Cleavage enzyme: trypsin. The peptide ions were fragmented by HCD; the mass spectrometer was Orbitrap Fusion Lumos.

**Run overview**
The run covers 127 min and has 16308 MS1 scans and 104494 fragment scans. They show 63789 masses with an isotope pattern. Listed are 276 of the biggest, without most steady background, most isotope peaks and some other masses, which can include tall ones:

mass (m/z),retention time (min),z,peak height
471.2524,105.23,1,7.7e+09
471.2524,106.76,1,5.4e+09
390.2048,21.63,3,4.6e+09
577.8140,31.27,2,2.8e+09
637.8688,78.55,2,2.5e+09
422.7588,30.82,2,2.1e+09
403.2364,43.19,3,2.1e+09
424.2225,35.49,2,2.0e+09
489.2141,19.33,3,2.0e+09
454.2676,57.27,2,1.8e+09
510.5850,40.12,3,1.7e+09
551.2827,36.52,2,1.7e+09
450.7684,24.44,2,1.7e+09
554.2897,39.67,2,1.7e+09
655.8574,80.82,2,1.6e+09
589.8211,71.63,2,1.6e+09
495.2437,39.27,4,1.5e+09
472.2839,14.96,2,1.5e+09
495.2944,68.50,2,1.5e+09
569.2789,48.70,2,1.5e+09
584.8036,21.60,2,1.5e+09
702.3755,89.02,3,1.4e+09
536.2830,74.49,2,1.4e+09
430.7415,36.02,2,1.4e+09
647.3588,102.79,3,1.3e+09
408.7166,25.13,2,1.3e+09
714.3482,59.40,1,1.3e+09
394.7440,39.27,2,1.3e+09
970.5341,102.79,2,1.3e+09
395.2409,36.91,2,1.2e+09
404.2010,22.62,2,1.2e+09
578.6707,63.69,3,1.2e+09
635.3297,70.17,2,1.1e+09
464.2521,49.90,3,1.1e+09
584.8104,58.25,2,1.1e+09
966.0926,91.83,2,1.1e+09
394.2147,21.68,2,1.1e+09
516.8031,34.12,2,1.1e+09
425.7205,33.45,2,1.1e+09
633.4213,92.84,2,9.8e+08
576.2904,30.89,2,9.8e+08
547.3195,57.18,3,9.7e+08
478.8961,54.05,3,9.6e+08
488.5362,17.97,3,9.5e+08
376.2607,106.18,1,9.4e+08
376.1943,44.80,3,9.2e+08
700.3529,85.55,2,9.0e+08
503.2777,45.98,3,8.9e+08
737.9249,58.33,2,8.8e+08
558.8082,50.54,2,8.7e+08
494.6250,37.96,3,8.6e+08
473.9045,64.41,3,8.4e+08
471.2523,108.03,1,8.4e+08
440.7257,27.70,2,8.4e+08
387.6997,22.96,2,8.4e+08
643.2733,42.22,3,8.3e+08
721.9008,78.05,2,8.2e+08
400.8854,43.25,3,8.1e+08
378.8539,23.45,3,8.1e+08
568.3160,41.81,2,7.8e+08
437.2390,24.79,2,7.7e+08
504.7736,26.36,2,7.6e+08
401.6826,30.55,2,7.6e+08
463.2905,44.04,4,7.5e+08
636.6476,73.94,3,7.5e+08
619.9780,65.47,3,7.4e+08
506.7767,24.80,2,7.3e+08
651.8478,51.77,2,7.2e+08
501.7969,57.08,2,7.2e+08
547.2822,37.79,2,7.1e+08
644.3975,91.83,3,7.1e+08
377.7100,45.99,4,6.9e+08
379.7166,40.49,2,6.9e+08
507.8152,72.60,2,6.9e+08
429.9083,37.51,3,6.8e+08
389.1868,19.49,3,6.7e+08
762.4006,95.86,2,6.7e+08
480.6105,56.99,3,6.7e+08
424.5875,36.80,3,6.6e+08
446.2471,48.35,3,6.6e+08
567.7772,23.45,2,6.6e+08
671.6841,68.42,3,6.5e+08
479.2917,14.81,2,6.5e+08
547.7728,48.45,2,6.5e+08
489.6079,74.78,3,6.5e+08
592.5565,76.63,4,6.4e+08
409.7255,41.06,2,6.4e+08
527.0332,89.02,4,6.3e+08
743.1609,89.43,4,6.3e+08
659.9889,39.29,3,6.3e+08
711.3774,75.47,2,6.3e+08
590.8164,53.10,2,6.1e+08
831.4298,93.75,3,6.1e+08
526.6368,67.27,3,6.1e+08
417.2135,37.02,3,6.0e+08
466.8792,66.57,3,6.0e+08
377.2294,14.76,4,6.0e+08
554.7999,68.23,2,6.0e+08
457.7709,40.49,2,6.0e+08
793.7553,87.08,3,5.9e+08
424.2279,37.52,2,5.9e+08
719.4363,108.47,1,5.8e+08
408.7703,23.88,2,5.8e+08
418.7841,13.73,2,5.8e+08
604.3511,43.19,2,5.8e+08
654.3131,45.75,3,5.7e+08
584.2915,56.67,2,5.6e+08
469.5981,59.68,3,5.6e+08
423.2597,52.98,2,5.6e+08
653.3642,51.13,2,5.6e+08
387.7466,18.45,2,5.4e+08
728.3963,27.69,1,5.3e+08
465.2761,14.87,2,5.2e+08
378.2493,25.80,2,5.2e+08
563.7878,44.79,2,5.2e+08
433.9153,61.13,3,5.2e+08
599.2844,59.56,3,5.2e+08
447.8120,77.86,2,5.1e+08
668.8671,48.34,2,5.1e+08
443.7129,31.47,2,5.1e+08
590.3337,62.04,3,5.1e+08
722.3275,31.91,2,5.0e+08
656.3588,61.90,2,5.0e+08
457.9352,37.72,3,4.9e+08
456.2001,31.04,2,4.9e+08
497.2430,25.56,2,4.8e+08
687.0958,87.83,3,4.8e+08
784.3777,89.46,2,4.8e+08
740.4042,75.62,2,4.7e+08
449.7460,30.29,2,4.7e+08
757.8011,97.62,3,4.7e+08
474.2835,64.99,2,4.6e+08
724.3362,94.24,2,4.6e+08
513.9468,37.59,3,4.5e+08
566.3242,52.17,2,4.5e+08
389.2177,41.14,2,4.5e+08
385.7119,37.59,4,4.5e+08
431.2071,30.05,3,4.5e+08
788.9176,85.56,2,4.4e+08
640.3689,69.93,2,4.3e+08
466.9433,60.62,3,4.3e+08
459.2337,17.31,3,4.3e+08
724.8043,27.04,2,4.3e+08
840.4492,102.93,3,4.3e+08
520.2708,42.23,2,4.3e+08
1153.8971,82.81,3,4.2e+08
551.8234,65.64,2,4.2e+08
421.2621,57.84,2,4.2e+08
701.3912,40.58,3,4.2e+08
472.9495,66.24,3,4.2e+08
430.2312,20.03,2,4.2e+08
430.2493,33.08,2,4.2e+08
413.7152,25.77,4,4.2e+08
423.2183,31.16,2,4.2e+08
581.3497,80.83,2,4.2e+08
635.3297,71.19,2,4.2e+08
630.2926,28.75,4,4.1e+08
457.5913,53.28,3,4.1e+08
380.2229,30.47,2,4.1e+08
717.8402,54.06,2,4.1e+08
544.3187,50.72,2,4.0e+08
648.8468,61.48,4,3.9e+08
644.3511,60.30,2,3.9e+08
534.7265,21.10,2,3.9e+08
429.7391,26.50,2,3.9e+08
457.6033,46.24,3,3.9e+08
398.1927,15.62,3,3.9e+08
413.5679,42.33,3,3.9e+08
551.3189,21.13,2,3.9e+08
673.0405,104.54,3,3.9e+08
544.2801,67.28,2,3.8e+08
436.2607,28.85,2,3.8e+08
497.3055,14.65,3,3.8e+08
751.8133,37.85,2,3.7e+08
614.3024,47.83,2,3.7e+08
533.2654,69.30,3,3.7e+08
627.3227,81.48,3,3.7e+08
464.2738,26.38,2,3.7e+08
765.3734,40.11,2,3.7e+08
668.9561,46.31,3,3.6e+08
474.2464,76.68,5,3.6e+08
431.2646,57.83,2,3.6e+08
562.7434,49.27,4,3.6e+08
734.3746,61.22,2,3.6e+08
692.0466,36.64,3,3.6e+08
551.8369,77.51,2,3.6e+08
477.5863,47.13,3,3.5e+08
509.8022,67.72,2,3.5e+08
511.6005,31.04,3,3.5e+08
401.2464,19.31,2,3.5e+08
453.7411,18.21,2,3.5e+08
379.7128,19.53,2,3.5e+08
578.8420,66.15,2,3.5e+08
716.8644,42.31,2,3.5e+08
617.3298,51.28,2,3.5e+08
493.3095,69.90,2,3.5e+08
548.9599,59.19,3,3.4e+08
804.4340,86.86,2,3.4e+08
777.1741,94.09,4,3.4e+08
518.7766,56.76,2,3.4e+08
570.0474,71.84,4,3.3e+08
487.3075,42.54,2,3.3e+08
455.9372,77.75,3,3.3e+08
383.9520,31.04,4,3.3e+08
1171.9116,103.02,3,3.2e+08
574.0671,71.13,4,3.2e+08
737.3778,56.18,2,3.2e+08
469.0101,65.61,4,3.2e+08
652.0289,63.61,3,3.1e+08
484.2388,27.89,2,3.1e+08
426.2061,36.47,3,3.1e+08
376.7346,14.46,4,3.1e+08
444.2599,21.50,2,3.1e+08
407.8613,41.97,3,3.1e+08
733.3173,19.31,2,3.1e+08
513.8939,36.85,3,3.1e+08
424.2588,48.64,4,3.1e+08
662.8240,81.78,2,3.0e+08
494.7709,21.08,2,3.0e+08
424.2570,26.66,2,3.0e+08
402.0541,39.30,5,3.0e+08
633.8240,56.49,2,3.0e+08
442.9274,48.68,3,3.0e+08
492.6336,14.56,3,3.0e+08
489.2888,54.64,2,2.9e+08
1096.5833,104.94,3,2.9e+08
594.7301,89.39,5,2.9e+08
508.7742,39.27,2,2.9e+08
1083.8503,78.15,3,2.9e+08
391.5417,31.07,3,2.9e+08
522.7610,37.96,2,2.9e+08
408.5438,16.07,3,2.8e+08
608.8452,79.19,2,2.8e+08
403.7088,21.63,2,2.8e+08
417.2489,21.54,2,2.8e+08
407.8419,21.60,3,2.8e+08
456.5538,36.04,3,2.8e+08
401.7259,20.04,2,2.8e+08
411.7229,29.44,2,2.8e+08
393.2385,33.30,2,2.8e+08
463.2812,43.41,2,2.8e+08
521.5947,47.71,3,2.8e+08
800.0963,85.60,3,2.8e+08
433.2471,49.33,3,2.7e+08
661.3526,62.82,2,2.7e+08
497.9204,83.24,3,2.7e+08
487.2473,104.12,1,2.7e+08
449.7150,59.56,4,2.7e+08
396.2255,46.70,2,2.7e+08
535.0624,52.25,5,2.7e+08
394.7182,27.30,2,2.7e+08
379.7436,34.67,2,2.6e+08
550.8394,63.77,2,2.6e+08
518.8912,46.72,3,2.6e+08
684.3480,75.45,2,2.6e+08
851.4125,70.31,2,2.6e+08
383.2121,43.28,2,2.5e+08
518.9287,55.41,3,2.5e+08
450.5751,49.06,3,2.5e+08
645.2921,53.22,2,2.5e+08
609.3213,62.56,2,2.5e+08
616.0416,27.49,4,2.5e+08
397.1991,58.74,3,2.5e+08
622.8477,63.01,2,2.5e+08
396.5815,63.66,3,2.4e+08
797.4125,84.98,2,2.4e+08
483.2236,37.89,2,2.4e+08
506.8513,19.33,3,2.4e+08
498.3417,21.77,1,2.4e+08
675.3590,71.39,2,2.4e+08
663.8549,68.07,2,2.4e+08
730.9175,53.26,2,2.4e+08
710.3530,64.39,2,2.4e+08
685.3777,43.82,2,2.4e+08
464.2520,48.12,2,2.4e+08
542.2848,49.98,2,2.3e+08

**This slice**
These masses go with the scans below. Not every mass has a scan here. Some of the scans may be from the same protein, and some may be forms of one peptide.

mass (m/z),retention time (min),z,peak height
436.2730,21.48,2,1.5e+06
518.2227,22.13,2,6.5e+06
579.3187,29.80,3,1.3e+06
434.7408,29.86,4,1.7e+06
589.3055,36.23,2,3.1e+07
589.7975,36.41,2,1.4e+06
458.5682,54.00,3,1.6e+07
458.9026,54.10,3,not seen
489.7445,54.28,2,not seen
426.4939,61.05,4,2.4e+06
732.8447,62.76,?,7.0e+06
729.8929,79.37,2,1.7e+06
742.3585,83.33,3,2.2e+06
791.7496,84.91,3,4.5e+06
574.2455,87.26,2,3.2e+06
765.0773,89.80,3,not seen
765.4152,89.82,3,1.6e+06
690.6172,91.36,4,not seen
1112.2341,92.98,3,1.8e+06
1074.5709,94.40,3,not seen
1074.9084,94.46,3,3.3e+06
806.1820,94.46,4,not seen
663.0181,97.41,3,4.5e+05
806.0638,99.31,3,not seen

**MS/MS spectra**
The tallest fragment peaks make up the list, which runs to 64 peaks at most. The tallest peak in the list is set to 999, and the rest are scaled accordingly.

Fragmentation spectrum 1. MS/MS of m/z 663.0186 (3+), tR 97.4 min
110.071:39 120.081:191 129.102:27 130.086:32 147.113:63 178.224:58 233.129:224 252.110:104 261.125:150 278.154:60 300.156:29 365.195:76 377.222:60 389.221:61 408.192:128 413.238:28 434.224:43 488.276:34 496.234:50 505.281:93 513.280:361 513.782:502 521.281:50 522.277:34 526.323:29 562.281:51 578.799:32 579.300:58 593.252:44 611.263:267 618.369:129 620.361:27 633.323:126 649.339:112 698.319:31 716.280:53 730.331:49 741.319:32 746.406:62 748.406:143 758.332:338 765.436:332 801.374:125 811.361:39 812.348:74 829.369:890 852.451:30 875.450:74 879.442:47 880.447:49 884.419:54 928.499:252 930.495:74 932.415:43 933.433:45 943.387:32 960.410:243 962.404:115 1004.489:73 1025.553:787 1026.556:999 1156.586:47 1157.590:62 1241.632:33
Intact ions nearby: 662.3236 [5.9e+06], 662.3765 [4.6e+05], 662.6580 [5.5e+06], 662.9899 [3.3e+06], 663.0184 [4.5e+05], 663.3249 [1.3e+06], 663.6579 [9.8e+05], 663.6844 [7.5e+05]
Match: LADLLEQSLEELAQAESK (confidence 0.90)
Fragment annotation: 147.113: y1 | 434.224: y4 | 562.281: y5 | 633.323: y6 | 746.406: y7 | 875.450: y8 | 1004.489: y9 | 300.156: b3 | 413.238: b4 | 526.323: b5 | 1241.632: b11 | 129.102: y1-H2O | 130.086: y1-NH3 | 365.195: y7-NH3++ | 852.451: b8-H2O
Looks chimeric with: HNIMDFAMPYFIQVMK, 3+, precursor 662.32. Ions: 252.110: b2 | 278.154: y2 | 377.222: y3 | 496.234: b4 | 505.281: y4 | 611.263: b5 | 618.369: y5 | 758.332: b6 | 765.436: y6 | 829.369: b7 | 928.499: y7 | 960.410: b8 | 1025.553: y8 | 1156.586: y9

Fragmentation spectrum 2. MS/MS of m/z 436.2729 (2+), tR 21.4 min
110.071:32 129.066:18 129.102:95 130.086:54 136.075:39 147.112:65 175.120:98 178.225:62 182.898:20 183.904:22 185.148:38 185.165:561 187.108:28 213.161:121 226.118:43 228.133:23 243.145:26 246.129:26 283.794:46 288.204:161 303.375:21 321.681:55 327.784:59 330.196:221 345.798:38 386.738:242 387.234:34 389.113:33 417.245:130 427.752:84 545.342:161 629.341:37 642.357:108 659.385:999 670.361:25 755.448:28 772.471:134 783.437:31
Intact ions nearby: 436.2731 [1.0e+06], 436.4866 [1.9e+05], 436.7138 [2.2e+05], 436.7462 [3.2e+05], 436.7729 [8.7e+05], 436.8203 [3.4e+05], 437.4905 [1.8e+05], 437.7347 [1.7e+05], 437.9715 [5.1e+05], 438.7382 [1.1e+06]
Match: VINKELR (confidence 0.99)
Fragment annotation: 175.120: y1 | 288.204: y2 | 417.245: y3 | 545.342: y4 | 659.385: y5 | 330.196: y5++ | 772.471: y6 | 386.738: y6++ | 213.161: b2 | 642.357: y5-NH3 | 321.681: y5-NH3++ | 755.448: y6-NH3 | 185.165: a2 | 228.133: int(IN) | 243.145: int(NK)

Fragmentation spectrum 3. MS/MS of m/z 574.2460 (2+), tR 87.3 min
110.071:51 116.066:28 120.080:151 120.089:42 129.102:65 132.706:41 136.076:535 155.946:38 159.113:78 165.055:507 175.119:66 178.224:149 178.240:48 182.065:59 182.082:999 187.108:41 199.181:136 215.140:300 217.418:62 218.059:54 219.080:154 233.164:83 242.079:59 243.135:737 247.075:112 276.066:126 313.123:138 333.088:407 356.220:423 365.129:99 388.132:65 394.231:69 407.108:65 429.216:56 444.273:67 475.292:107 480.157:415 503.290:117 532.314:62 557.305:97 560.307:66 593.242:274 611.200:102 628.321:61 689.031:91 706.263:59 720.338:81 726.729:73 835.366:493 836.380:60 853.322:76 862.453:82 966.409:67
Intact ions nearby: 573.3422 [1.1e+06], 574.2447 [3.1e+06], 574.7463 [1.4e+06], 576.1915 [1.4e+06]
Match: LELFGC[+57.0215]DMY (confidence 0.99)
Fragment annotation: 182.082: y1 | 313.123: y2 | 243.135: b2 | 356.220: b3 | 503.290: b4 | 560.307: b5 | 720.338: b6 | 835.366: b7 | 966.409: b8 | 215.140: a2 | 475.292: a4 | 532.314: a5 | 218.059: int(GC[+57.0215]) | 219.080: int(DM-CO) | 247.075: int(DM) | 276.066: int(C[+57.0215]D) | 333.088: int(GC[+57.0215]D) | 365.129: int(FGC[+57.0215]) | 407.108: int(C[+57.0215]DM) | 480.157: int(FGC[+57.0215]D) | 120.080: imm. F | 136.076: imm. Y

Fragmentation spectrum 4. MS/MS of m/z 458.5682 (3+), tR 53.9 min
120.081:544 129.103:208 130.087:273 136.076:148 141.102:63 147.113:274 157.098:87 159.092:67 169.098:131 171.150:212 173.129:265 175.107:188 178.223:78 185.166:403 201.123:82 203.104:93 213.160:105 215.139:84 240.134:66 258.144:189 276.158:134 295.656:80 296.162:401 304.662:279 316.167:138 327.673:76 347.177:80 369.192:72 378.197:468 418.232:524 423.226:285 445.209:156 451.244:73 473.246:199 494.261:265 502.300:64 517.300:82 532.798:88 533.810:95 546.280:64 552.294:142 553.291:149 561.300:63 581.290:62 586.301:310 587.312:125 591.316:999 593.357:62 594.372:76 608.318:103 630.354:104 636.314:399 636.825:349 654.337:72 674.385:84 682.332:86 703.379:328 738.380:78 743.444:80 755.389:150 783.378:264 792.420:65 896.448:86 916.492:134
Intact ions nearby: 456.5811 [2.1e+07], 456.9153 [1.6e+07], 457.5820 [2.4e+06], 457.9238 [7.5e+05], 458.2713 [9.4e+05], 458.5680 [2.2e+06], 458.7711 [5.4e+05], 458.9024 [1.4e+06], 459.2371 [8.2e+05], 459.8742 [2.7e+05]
Match: TTNRYFPAFEK (confidence 0.99)
Fragment annotation: 147.113: y1 | 276.158: y2 | 423.226: y3 | 494.261: y4 | 591.316: y5 | 296.162: y5++ | 738.380: y6 | 586.301: y9++ | 636.825: y10++ | 203.104: b2 | 473.246: b4 | 636.314: b5 | 783.378: b6 | 129.103: y1-H2O | 130.087: y1-NH3 | 258.144: y2-H2O | 175.107: a2 | 608.318: a5 | 755.389: a6 | 141.102: int(PA-CO) | 169.098: int(PA) | 316.167: int(FPA) | 445.209: int(PAFE) | 581.290: int(NRYF) | 120.081: imm. F | 136.076: imm. Y

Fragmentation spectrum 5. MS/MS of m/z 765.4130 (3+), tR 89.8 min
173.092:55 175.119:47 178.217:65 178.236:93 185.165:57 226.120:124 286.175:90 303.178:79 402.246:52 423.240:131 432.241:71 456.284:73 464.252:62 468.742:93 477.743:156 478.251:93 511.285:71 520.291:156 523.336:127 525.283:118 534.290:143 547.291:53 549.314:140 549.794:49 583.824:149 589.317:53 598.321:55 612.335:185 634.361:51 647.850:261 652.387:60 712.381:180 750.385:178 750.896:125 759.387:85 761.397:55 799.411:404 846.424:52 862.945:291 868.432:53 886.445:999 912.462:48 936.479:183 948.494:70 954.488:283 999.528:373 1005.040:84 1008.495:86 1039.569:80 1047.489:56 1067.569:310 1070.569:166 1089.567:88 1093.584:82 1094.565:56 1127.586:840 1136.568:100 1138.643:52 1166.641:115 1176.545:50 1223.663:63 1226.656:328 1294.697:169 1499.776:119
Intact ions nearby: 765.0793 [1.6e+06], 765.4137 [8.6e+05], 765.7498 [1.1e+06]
Match: LGRPVPSC[+57.0215]SIVGAISSYFVQR picked at isotope +1 (confidence 0.99)
Fragment annotation: 175.119: y1 | 303.178: y2 | 402.246: y3 | 549.314: y4 | 712.381: y5 | 799.411: y6 | 886.445: y7 | 999.528: y8 | 1070.569: y9 | 1127.586: y10 | 1226.656: y11 | 523.336: b5 | 954.488: b9 | 477.743: b9++ | 1067.569: b10 | 534.290: b10++ | 1166.641: b11 | 583.824: b11++ | 1223.663: b12 | 612.335: b12++ | 1294.697: b13 | 647.850: b13++ | 868.432: y7-H2O | 936.479: b9-H2O | 468.742: b9-H2O++ | 525.283: b10-H2O++ | 1039.569: a10 | 1138.643: a11

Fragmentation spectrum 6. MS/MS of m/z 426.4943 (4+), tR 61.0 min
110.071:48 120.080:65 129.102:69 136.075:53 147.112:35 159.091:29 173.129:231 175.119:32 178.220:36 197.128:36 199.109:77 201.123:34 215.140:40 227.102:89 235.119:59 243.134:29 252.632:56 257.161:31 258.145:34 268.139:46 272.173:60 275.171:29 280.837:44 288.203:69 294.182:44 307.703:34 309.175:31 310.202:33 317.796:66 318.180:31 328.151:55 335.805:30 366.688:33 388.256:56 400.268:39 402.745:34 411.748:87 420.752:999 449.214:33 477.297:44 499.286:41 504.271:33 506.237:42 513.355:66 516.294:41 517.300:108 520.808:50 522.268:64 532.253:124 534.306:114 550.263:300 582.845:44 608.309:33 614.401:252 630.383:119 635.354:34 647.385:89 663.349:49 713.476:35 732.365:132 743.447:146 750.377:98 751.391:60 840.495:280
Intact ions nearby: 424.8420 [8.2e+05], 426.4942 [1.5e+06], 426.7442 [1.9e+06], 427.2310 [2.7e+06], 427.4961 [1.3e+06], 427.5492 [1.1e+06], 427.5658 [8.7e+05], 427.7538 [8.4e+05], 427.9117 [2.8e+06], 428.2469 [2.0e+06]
Match: ERYTISIPETLKPR (confidence 0.99)
Fragment annotation: 175.119: y1 | 272.173: y2 | 400.268: y3 | 513.355: y4 | 614.401: y5 | 307.703: y5++ | 743.447: y6 | 840.495: y7 | 420.752: y7++ | 280.837: y7+++ | 477.297: y8++ | 520.808: y9++ | 449.214: b3 | 550.263: b4 | 663.349: b5 | 750.377: b6 | 411.748: y7-H2O++ | 268.139: b2-H2O | 532.253: b4-H2O | 732.365: b6-H2O | 366.688: b6-H2O++ | 522.268: a4 | 635.354: a5 | 173.129: int(IS-CO) | 197.128: int(TI-H2O) | 199.109: int(PE-CO) | 201.123: int(IS) | 215.140: int(TI) | 227.102: int(PE) | 328.151: int(PET) | 534.306: int(RYTI) | 136.075: imm. Y

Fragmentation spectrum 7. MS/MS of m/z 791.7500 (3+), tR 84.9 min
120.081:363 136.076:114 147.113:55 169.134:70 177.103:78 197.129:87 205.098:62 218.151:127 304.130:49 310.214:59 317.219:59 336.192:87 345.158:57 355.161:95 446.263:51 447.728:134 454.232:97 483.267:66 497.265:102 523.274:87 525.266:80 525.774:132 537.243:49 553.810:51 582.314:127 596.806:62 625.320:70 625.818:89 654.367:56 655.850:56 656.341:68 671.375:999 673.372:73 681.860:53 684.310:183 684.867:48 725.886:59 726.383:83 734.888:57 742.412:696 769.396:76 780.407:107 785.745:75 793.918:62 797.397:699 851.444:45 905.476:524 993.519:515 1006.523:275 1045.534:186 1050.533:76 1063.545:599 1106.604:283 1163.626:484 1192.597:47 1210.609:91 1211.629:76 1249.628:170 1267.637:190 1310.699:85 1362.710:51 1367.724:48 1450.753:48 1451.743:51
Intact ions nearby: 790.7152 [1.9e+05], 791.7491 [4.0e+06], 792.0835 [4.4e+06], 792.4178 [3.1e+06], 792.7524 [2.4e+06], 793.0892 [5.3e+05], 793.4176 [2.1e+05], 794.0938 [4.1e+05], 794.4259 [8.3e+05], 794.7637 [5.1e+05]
Match: LNDGHFIPVLGFGTYAPQEVAK (confidence 0.99)
Fragment annotation: 147.113: y1 | 218.151: y2 | 317.219: y3 | 446.263: y4 | 671.375: y6 | 336.192: y6++ | 742.412: y7 | 905.476: y8 | 1006.523: y9 | 1063.545: y10 | 1210.609: y11 | 1267.637: y12 | 537.243: b5 | 684.310: b6 | 797.397: b7 | 447.728: b8++ | 993.519: b9 | 497.265: b9++ | 1106.604: b10 | 553.810: b10++ | 1163.626: b11 | 582.314: b11++ | 1310.699: b12 | 655.850: b12++ | 1367.724: b13 | 734.888: b14++ | 1045.534: y10-H2O | 523.274: y10-H2O++ | 1192.597: y11-H2O | 596.806: y11-H2O++ | 1249.628: y12-H2O | 625.320: y12-H2O++ | 1362.710: y13-H2O | 681.860: y13-H2O++ | 780.407: y15-NH3++ | 1450.753: b14-H2O | 1451.743: b14-NH3 | 725.886: b14-H2O++ | 785.745: precursor-H2O+++ | 169.134: int(PV-CO) | 177.103: int(GF-CO) | 197.129: int(PV) | 205.098: int(GF) | 310.214: int(IPV) | 355.161: int(PQE) | 454.232: int(PQEV) | 525.266: int(PQEVA) | 120.081: imm. F | 136.076: imm. Y | 625.818: y12-H2O++ M+1 | 726.383: b14-H2O++ M+1

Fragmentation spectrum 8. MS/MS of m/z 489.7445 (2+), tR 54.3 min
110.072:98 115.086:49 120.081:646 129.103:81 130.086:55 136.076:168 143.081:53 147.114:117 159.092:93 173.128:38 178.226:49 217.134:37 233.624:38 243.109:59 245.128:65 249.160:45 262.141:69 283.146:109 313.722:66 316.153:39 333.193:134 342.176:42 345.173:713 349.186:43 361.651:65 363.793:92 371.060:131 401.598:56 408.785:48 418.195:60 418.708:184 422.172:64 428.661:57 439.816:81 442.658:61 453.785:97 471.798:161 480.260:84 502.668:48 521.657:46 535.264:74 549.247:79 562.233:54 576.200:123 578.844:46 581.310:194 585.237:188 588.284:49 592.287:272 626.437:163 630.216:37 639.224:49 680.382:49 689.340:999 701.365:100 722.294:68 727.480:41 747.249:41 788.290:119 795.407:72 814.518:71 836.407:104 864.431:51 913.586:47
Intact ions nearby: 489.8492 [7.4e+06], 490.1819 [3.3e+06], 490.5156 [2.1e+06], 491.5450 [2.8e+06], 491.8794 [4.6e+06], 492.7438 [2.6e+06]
Match: AAFPGWSSR (confidence 0.99)
Fragment annotation: 349.186: y3 | 535.264: y4 | 592.287: y5 | 689.340: y6 | 345.173: y6++ | 836.407: y7 | 418.708: y7++ | 143.081: b2 | 245.128: y2-NH3 | 115.086: a2 | 120.081: imm. F | 159.092: imm. W
Looks chimeric with: AHTM[+15.9949]TDDVTFWK, 3+, precursor 489.89. Ions: 147.114: y1 | 333.193: y2 | 480.260: y3 | 581.310: y4 | 680.382: y5 | 788.290: b7 | 795.407: y6

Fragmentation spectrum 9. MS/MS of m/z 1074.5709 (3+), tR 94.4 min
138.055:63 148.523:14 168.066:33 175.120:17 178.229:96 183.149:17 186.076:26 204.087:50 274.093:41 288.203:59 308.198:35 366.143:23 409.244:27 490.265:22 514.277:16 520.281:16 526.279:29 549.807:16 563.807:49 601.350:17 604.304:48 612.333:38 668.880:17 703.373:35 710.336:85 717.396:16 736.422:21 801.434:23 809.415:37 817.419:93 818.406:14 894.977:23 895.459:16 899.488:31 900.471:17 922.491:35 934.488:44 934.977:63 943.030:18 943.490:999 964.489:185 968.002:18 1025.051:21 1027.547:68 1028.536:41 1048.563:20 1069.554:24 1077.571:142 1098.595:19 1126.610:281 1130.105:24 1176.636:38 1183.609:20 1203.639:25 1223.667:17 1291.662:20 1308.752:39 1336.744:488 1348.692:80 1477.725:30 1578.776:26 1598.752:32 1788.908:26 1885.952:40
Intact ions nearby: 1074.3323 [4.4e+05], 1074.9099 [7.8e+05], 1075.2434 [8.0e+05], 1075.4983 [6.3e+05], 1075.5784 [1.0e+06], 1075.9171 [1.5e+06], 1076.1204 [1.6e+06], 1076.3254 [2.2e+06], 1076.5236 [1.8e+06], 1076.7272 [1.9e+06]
Match: LFQHPLYQVPIPPLTEGDVLFNVNSDIR (confidence 0.99)
Fragment annotation: 175.120: y1 | 288.203: y2 | 490.265: y4 | 604.304: y5 | 703.373: y6 | 817.419: y7 | 964.489: y8 | 1077.571: y9 | 1176.636: y10 | 1291.662: y11 | 1348.692: y12 | 1477.725: y13 | 1578.776: y14 | 1788.908: y16 | 894.977: y16++ | 1885.952: y17 | 943.490: y17++ | 1048.563: y19++ | 526.279: b4 | 736.422: b6 | 899.488: b7 | 1027.547: b8 | 514.277: b8++ | 1126.610: b9 | 563.807: b9++ | 1223.667: b10 | 612.333: b10++ | 1336.744: b11 | 668.880: b11++ | 717.396: b12++ | 934.488: y17-H2O++ | 934.977: y17-NH3++ | 1308.752: a11 | 308.198: int(PIP) | 409.244: int(PPLT)

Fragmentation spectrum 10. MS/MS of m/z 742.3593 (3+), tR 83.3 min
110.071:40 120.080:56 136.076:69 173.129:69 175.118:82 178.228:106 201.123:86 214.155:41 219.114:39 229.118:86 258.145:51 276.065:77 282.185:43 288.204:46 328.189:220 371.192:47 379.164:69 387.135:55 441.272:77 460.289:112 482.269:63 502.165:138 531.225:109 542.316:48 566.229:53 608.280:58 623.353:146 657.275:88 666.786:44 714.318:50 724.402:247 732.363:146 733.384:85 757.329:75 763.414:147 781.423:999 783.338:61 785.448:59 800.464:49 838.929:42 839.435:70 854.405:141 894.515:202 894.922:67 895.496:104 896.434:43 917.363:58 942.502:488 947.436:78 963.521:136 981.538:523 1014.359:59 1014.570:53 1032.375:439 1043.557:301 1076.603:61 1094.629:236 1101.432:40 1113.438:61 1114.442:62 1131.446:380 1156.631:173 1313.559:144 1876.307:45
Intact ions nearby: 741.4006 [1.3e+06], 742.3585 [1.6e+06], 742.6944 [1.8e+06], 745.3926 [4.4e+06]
Match: QLEC[+57.0215]PEC[+57.0215]DVLSLGTYTAIR (confidence 0.99)
Fragment annotation: 175.118: y1 | 288.204: y2 | 460.289: y4 | 623.353: y5 | 724.402: y6 | 781.423: y7 | 894.515: y8 | 981.538: y9 | 1094.629: y10 | 371.192: b3 | 531.225: b4 | 757.329: b6 | 917.363: b7 | 1032.375: b8 | 1131.446: b9 | 763.414: y7-H2O | 963.521: y9-H2O | 482.269: y9-H2O++ | 1076.603: y10-H2O | 838.929: y15-H2O++ | 1014.359: b8-H2O | 1113.438: b9-H2O | 1313.559: b11-H2O | 214.155: a2 | 173.129: int(LS-CO) | 201.123: int(LS) | 258.145: int(SLG) | 276.065: int(C[+57.0215]D) | 328.189: int(DVL) | 387.135: int(EC[+57.0215]P) | 502.165: int(PEC[+57.0215]D) | 714.318: int(PEC[+57.0215]DVL) | 136.076: imm. Y | 839.435: y15-H2O++ M+1 | 1114.442: b9-H2O M+1

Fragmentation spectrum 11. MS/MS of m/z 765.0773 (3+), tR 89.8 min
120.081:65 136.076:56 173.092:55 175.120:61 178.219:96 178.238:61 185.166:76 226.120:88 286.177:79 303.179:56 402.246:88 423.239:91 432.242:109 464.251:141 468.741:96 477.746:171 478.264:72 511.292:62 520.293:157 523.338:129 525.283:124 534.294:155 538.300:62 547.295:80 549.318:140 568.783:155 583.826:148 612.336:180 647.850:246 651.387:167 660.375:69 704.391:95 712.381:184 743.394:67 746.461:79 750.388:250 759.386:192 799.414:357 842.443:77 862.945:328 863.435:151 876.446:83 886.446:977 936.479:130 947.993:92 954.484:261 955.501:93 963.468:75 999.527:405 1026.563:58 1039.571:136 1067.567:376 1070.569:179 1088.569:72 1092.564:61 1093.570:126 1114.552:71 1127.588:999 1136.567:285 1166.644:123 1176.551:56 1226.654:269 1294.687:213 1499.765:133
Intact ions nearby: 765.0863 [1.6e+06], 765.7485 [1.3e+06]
Match: LGRPVPSC[+57.0215]SIVGAISSYFVQR (confidence 0.99)
Fragment annotation: 175.120: y1 | 303.179: y2 | 402.246: y3 | 549.318: y4 | 712.381: y5 | 799.414: y6 | 886.446: y7 | 999.527: y8 | 1070.569: y9 | 1127.588: y10 | 1226.654: y11 | 523.338: b5 | 954.484: b9 | 477.746: b9++ | 1067.567: b10 | 534.294: b10++ | 1166.644: b11 | 583.826: b11++ | 612.336: b12++ | 1294.687: b13 | 647.850: b13++ | 704.391: b14++ | 936.479: b9-H2O | 468.741: b9-H2O++ | 525.283: b10-H2O++ | 1039.571: a10 | 120.081: imm. F | 136.076: imm. Y

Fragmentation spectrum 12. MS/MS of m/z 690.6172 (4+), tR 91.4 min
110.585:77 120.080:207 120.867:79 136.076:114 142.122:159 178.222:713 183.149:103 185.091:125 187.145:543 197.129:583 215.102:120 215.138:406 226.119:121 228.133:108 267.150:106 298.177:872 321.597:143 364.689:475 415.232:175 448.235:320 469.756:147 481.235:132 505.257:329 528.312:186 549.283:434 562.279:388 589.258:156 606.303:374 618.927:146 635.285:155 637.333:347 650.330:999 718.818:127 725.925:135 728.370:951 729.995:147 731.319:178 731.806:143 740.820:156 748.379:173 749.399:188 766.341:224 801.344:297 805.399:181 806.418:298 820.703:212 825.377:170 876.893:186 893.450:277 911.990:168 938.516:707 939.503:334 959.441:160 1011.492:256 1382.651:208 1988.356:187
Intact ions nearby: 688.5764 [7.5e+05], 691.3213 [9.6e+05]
Match: VDFSLSSDRDFILLNVPIPQEQAR (confidence 0.90)
Fragment annotation: 728.370: y6 | 364.689: y6++ | 938.516: y8 | 469.756: y8++ | 215.102: b2 | 562.279: b5 | 635.285: b11++ | 1382.651: b12 | 748.379: b13++ | 120.080: imm. F

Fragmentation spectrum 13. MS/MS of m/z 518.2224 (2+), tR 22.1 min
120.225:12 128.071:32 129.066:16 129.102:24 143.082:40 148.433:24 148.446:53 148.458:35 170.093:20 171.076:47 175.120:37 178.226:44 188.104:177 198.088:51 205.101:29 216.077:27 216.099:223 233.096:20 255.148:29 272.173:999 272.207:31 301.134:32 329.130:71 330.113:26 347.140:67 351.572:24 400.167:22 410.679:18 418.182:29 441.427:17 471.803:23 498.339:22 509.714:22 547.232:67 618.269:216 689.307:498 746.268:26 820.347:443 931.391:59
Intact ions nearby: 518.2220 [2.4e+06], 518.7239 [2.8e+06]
Match: NTMAAC[+57.0215]DPR (confidence 0.99)
Fragment annotation: 175.120: y1 | 272.173: y2 | 547.232: y4 | 618.269: y5 | 689.307: y6 | 820.347: y7 | 410.679: y7++ | 216.099: b2 | 347.140: b3 | 418.182: b4 | 255.148: y2-NH3 | 198.088: b2-H2O | 329.130: b3-H2O | 330.113: b3-NH3 | 400.167: b4-H2O | 746.268: b7-H2O | 188.104: a2 | 509.714: precursor-NH3++ | 143.082: int(AA) | 205.101: int(TM-CO) | 233.096: int(TM)

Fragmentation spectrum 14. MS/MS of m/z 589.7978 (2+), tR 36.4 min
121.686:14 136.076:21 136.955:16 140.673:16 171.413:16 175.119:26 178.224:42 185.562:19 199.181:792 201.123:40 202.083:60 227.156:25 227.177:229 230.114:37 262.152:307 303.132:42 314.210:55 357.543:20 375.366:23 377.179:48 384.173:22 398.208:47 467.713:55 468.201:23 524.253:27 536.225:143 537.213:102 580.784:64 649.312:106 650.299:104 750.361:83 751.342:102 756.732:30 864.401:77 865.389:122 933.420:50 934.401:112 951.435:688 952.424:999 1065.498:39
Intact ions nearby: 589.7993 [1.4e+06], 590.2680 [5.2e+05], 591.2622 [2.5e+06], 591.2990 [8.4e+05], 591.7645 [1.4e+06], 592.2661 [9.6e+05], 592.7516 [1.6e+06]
Match: LISNTIC[+57.0215]N[+0.9840]SR (confidence 0.90) / LISN[+0.9840]TIC[+57.0215]NSR (confidence 0.10)
These differ only in where the modification sits.
Fragment annotation for the first candidate: 175.119: y1 | 262.152: y2 | 377.179: y3 | 537.213: y4 | 650.299: y5 | 751.342: y6 | 865.389: y7 | 952.424: y8 | 1065.498: y9 | 227.177: b2 | 314.210: b3 | 934.401: y8-H2O | 467.713: y8-H2O++ | 468.201: y8-NH3++ | 524.253: y9-H2O++ | 199.181: a2 | 580.784: precursor-H2O++ | 201.123: int(IS) | 202.083: int(SN) | 303.132: int(SNT)

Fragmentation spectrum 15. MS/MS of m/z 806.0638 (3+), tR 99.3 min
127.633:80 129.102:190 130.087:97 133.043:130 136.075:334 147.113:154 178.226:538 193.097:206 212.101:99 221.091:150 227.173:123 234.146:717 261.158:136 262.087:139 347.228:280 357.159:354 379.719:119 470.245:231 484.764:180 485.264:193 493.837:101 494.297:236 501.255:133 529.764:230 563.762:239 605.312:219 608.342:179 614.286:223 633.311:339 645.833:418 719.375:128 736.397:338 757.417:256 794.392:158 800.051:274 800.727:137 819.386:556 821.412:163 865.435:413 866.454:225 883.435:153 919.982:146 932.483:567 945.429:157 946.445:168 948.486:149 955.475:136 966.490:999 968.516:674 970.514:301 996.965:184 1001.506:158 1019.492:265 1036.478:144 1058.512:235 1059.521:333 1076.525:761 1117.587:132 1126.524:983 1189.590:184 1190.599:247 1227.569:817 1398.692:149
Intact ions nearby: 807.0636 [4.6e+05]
Match: C[+57.0215]PVLYWLSGLTC[+57.0215]TEQNFISK (confidence 0.99)
Fragment annotation: 147.113: y1 | 234.146: y2 | 347.228: y3 | 494.297: y4 | 608.342: y5 | 736.397: y6 | 865.435: y7 | 966.490: y8 | 1126.524: y9 | 563.762: y9++ | 1227.569: y10 | 614.286: y10++ | 357.159: b3 | 470.245: b4 | 633.311: b5 | 819.386: b6 | 932.483: b7 | 1019.492: b8 | 1076.525: b9 | 1189.590: b10 | 129.102: y1-H2O | 130.087: y1-NH3 | 719.375: y6-NH3 | 948.486: y8-H2O | 883.435: y15-H2O++ | 1001.506: b8-H2O | 1058.512: b9-H2O | 133.043: a1 | 605.312: a5 | 800.051: precursor-H2O+++ | 261.158: int(FI) | 262.087: int(TC[+57.0215]) | 136.075: imm. Y | 1190.599: b10 M+1

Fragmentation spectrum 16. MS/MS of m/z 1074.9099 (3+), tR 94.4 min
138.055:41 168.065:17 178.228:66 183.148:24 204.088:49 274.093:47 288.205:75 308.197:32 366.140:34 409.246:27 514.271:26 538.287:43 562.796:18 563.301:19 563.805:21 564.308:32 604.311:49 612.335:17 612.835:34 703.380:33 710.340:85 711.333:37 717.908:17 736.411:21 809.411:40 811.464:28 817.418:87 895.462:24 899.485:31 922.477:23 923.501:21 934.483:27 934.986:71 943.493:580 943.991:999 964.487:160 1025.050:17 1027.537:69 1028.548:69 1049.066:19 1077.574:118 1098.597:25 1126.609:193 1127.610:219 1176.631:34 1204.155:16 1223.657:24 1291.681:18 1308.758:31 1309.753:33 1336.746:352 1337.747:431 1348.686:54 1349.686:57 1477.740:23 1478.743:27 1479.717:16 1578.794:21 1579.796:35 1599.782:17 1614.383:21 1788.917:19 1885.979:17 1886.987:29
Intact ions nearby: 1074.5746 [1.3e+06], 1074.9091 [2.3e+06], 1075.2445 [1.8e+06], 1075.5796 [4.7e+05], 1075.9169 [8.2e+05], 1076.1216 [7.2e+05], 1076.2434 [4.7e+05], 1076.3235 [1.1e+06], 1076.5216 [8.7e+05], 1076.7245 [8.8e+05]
Match: LFQHPLYQVPIPPLTEGDVLFNVNSDIR picked at isotope +1 (confidence 0.99)
Fragment annotation: 288.205: y2 | 604.311: y5 | 703.380: y6 | 817.418: y7 | 964.487: y8 | 1077.574: y9 | 1176.631: y10 | 1291.681: y11 | 1348.686: y12 | 1477.740: y13 | 1578.794: y14 | 1788.917: y16 | 1885.979: y17 | 943.493: y17++ | 736.411: b6 | 899.485: b7 | 1027.537: b8 | 514.271: b8++ | 1126.609: b9 | 563.805: b9++ | 1223.657: b10 | 612.335: b10++ | 1336.746: b11 | 934.483: y17-H2O++ | 934.986: y17-NH3++ | 1308.758: a11 | 308.197: int(PIP) | 409.246: int(PPLT) | 538.287: int(PPLTE) | 564.308: b9++ M+1 | 612.835: b10++ M+1 | 943.991: y17++ M+1 | 1028.548: b8 M+1 | 1127.610: b9 M+1 | 1309.753: a11 M+1 | 1337.747: b11 M+1 | 1349.686: y12 M+1 | 1478.743: y13 M+1 | 1579.796: y14 M+1 | 1886.987: y17 M+1

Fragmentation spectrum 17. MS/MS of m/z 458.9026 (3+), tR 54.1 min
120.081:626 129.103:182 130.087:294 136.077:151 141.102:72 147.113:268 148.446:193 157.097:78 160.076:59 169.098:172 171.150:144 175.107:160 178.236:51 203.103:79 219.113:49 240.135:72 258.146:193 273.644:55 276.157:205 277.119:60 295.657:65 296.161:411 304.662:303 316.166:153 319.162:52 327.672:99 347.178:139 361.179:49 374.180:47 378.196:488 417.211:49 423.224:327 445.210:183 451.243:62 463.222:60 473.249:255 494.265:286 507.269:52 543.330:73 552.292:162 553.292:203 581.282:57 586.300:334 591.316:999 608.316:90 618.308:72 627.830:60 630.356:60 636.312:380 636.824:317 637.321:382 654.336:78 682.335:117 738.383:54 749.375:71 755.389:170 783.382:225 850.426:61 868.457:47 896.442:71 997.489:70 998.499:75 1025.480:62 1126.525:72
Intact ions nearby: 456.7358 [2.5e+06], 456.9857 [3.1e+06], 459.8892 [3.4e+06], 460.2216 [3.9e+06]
Match: TTNRYFPAFEK picked at isotope +1 (confidence 0.99)
Fragment annotation: 147.113: y1 | 276.157: y2 | 423.224: y3 | 494.265: y4 | 591.316: y5 | 296.161: y5++ | 738.383: y6 | 586.300: y9++ | 636.824: y10++ | 203.103: b2 | 473.249: b4 | 636.312: b5 | 783.382: b6 | 129.103: y1-H2O | 130.087: y1-NH3 | 258.146: y2-H2O | 361.179: y6-NH3++ | 618.308: b5-H2O | 175.107: a2 | 608.316: a5 | 755.389: a6 | 141.102: int(PA-CO) | 169.098: int(PA) | 219.113: int(AF) | 277.119: int(FE) | 316.166: int(FPA) | 445.210: int(PAFE) | 581.282: int(NRYF) | 120.081: imm. F | 136.077: imm. Y | 637.321: y10++ M+1

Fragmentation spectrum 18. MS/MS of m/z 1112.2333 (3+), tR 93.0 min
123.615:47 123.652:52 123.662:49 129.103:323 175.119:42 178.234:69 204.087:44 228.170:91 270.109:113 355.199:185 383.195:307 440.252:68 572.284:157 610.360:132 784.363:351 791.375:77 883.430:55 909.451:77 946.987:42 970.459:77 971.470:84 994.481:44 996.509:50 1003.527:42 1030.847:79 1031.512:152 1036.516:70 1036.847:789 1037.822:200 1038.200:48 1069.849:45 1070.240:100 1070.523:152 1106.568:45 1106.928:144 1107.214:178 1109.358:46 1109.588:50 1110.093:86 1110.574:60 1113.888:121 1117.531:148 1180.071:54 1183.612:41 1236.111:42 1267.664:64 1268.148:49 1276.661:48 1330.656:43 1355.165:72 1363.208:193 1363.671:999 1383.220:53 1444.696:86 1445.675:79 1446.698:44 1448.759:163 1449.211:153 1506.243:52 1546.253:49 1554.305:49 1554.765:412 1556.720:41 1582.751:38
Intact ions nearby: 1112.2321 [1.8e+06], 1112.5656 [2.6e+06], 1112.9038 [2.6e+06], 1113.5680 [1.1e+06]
Match: KVPDGLPSALEQLYLEHNNVFSVPDSYFR (confidence 0.90)
Fragment annotation: 175.119: y1 | 572.284: y4 | 784.363: y6 | 883.430: y7 | 970.459: y8 | 1117.531: y9 | 1330.656: y11 | 1444.696: y12 | 791.375: y13++ | 1036.516: y27+++ | 228.170: b2 | 440.252: b4 | 610.360: b6 | 1109.588: b20++ | 1267.664: b23-NH3++ | 1106.568: precursor-NH3+++ | 971.470: y8 M+1 | 1110.093: b20++ M+1

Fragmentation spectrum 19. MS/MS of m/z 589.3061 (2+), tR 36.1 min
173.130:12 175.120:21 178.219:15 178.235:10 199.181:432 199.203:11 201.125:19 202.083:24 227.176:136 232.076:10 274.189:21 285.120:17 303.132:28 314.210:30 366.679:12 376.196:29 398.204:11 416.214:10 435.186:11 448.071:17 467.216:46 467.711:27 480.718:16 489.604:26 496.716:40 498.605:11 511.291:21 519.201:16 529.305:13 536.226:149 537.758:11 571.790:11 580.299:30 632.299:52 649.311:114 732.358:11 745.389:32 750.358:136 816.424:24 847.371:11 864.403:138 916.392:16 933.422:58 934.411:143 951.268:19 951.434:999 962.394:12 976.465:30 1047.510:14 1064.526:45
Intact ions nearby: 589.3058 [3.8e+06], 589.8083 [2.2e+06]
Relative to scan 14, the neutral mass is about 0.98 Da lighter. Recurring here: that scan's b2, b3 and y1. Shifted by that mass: scan 14's y3 to 376.196, y4 to 536.226, y5 to 649.311, y6 to 750.358, y7 to 864.403.
Match: LISNTIC[+57.0215]NSR (confidence 0.99)
Fragment annotation: 175.120: y1 | 376.196: y3 | 536.226: y4 | 649.311: y5 | 750.358: y6 | 864.403: y7 | 951.434: y8 | 1064.526: y9 | 227.176: b2 | 314.210: b3 | 529.305: b5 | 519.201: y4-NH3 | 732.358: y6-H2O | 366.679: y6-H2O++ | 847.371: y7-NH3 | 933.422: y8-H2O | 934.411: y8-NH3 | 467.216: y8-H2O++ | 467.711: y8-NH3++ | 511.291: b5-H2O | 199.181: a2 | 580.299: precursor-H2O++ | 173.130: int(IS-CO) | 201.125: int(IS) | 202.083: int(SN) | 285.120: int(SNT-H2O) | 303.132: int(SNT) | 416.214: int(ISNT)

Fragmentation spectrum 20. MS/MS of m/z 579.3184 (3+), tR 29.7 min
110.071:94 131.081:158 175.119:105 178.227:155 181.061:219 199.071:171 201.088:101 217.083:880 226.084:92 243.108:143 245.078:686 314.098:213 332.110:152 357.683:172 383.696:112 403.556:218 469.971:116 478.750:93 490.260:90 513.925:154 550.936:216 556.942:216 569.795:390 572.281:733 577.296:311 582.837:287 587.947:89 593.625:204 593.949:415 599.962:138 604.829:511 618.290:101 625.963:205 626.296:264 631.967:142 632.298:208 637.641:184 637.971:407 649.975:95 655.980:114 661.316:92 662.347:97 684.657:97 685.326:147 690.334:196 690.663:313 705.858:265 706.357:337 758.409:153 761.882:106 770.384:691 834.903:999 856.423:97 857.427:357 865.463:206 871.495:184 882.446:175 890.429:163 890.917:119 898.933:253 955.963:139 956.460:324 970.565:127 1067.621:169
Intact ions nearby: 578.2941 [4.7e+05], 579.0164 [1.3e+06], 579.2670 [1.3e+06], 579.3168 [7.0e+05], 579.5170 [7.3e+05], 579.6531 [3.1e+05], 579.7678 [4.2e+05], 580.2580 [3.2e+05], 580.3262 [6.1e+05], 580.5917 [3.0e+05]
Match: REATNPPVIQEEKPK (confidence 0.90)
Fragment annotation: 758.409: y6 | 871.495: y7 | 970.565: y8 | 1067.621: y9 | 582.837: y10++ | 572.281: b5 | 383.696: b7++ | 865.463: b8

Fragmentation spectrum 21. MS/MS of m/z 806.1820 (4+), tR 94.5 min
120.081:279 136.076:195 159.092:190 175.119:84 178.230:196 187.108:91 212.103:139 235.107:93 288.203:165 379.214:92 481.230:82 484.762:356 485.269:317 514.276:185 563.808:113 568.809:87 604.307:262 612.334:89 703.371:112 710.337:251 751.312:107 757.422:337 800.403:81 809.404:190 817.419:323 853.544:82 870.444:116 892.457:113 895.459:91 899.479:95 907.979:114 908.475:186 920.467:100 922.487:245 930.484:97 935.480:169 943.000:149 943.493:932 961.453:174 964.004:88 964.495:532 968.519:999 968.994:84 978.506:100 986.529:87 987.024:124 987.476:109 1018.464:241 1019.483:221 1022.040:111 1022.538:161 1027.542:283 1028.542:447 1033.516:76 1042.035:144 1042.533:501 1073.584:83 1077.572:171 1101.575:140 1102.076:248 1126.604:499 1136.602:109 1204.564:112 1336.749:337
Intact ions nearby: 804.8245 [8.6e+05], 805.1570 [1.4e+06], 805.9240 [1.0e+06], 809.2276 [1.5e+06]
The same neutral mass as scan 9, at another charge and at about the same time. Shared peaks include that scan's y1, y2, y5, y6, y7, y8, y9 and y17++.
Match: LFQHPLYQVPIPPLTEGDVLFNVNSDIR (confidence 0.90)
Fragment annotation: 175.119: y1 | 288.203: y2 | 604.307: y5 | 703.371: y6 | 817.419: y7 | 964.495: y8 | 1077.572: y9 | 943.493: y17++ | 899.479: b7 | 1027.542: b8 | 514.276: b8++ | 1126.604: b9 | 563.808: b9++ | 612.334: b10++ | 1336.749: b11 | 800.403: y7-NH3 | 757.422: b13-NH3++ | 120.081: imm. F | 136.076: imm. Y

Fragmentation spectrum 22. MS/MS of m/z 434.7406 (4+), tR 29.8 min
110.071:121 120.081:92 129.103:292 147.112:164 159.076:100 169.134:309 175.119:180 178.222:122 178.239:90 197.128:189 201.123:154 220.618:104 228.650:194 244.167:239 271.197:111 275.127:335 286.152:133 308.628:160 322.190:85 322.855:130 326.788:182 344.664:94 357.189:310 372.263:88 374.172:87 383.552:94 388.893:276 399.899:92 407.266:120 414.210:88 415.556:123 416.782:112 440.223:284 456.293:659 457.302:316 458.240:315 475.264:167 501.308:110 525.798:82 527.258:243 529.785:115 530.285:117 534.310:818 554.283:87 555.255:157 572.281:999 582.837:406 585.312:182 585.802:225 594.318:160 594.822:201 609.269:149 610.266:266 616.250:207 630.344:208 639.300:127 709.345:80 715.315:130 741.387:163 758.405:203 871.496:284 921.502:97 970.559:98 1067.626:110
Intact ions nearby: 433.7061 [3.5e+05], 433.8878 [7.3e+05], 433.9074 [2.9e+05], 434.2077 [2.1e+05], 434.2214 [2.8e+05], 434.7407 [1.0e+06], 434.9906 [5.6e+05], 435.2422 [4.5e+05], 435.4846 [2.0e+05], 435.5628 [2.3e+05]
The same neutral mass as scan 20, at another charge and at about the same time. The peaks in common include scan 20's b5, y6, y7, y8, y9 and y10++.
Match: REATNPPVIQEEKPK (confidence 0.99)
Fragment annotation: 147.112: y1 | 244.167: y2 | 372.263: y3 | 501.308: y4 | 630.344: y5 | 758.405: y6 | 871.496: y7 | 970.559: y8 | 1067.626: y9 | 534.310: y9++ | 582.837: y10++ | 388.893: y10+++ | 286.152: b2 | 357.189: b3 | 458.240: b4 | 572.281: b5 | 129.103: y1-H2O | 741.387: y6-NH3 | 525.798: y9-NH3++ | 440.223: b4-H2O | 220.618: b4-H2O++ | 555.255: b5-NH3 | 169.134: int(PV-CO) | 197.128: int(PV) | 407.266: int(PPVI)

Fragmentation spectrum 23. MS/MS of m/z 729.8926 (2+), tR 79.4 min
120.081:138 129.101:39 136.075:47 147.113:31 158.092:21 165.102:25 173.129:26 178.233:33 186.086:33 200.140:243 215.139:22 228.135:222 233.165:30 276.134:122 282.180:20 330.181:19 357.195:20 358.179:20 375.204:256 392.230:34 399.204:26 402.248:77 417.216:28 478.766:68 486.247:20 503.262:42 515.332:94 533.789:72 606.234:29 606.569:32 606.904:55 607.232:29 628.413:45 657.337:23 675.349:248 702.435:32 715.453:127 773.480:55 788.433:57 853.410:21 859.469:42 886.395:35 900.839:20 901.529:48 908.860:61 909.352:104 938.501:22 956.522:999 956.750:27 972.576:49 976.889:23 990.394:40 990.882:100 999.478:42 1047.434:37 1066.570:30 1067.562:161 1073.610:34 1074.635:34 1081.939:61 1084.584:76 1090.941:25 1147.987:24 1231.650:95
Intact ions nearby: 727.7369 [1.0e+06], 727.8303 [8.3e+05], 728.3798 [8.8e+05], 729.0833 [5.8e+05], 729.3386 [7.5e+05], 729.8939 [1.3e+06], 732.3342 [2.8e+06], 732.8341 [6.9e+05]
Match: NLFQPALPSASWK (confidence 0.99)
Fragment annotation: 147.113: y1 | 675.349: y6 | 788.433: y7 | 859.469: y8 | 956.522: y9 | 478.766: y9++ | 1084.584: y10 | 1231.650: y11 | 228.135: b2 | 375.204: b3 | 503.262: b4 | 129.101: y1-H2O | 657.337: y6-H2O | 1066.570: y10-H2O | 1067.562: y10-NH3 | 533.789: y10-H2O++ | 357.195: b3-H2O | 358.179: b3-NH3 | 200.140: a2 | 276.134: int(FQ) | 282.180: int(PAL) | 120.081: imm. F
Looks chimeric with: NAQGEEKEILTAQALELSLK, 3+, precursor 729.06. Ions: 186.086: b2 | 773.480: y7 | 886.395: b8 | 972.576: y9 | 999.478: b9

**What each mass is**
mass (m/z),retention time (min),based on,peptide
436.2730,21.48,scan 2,VINKELR
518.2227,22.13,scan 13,NTMAAC[+57.0215]DPR
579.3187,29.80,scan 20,REATNPPVIQEEKPK
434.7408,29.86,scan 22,REATNPPVIQEEKPK
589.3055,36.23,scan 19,LISNTIC[+57.0215]NSR
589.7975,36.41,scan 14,LISNTIC[+57.0215]N[+0.9840]SR (site uncertain)
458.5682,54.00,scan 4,TTNRYFPAFEK
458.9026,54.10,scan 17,TTNRYFPAFEK picked at isotope +1
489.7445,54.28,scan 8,AAFPGWSSR
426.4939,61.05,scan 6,ERYTISIPETLKPR
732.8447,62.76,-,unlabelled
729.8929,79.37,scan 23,NLFQPALPSASWK
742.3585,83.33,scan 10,QLEC[+57.0215]PEC[+57.0215]DVLSLGTYTAIR
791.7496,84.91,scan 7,LNDGHFIPVLGFGTYAPQEVAK
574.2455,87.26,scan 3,LELFGC[+57.0215]DMY
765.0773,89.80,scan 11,LGRPVPSC[+57.0215]SIVGAISSYFVQR
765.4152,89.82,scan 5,LGRPVPSC[+57.0215]SIVGAISSYFVQR picked at isotope +1
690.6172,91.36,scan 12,VDFSLSSDRDFILLNVPIPQEQAR
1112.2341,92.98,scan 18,KVPDGLPSALEQLYLEHNNVFSVPDSYFR
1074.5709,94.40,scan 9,LFQHPLYQVPIPPLTEGDVLFNVNSDIR
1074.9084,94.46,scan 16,LFQHPLYQVPIPPLTEGDVLFNVNSDIR picked at isotope +1
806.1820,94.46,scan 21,LFQHPLYQVPIPPLTEGDVLFNVNSDIR
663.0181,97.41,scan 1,LADLLEQSLEELAQAESK
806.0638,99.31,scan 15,C[+57.0215]PVLYWLSGLTC[+57.0215]TEQNFISK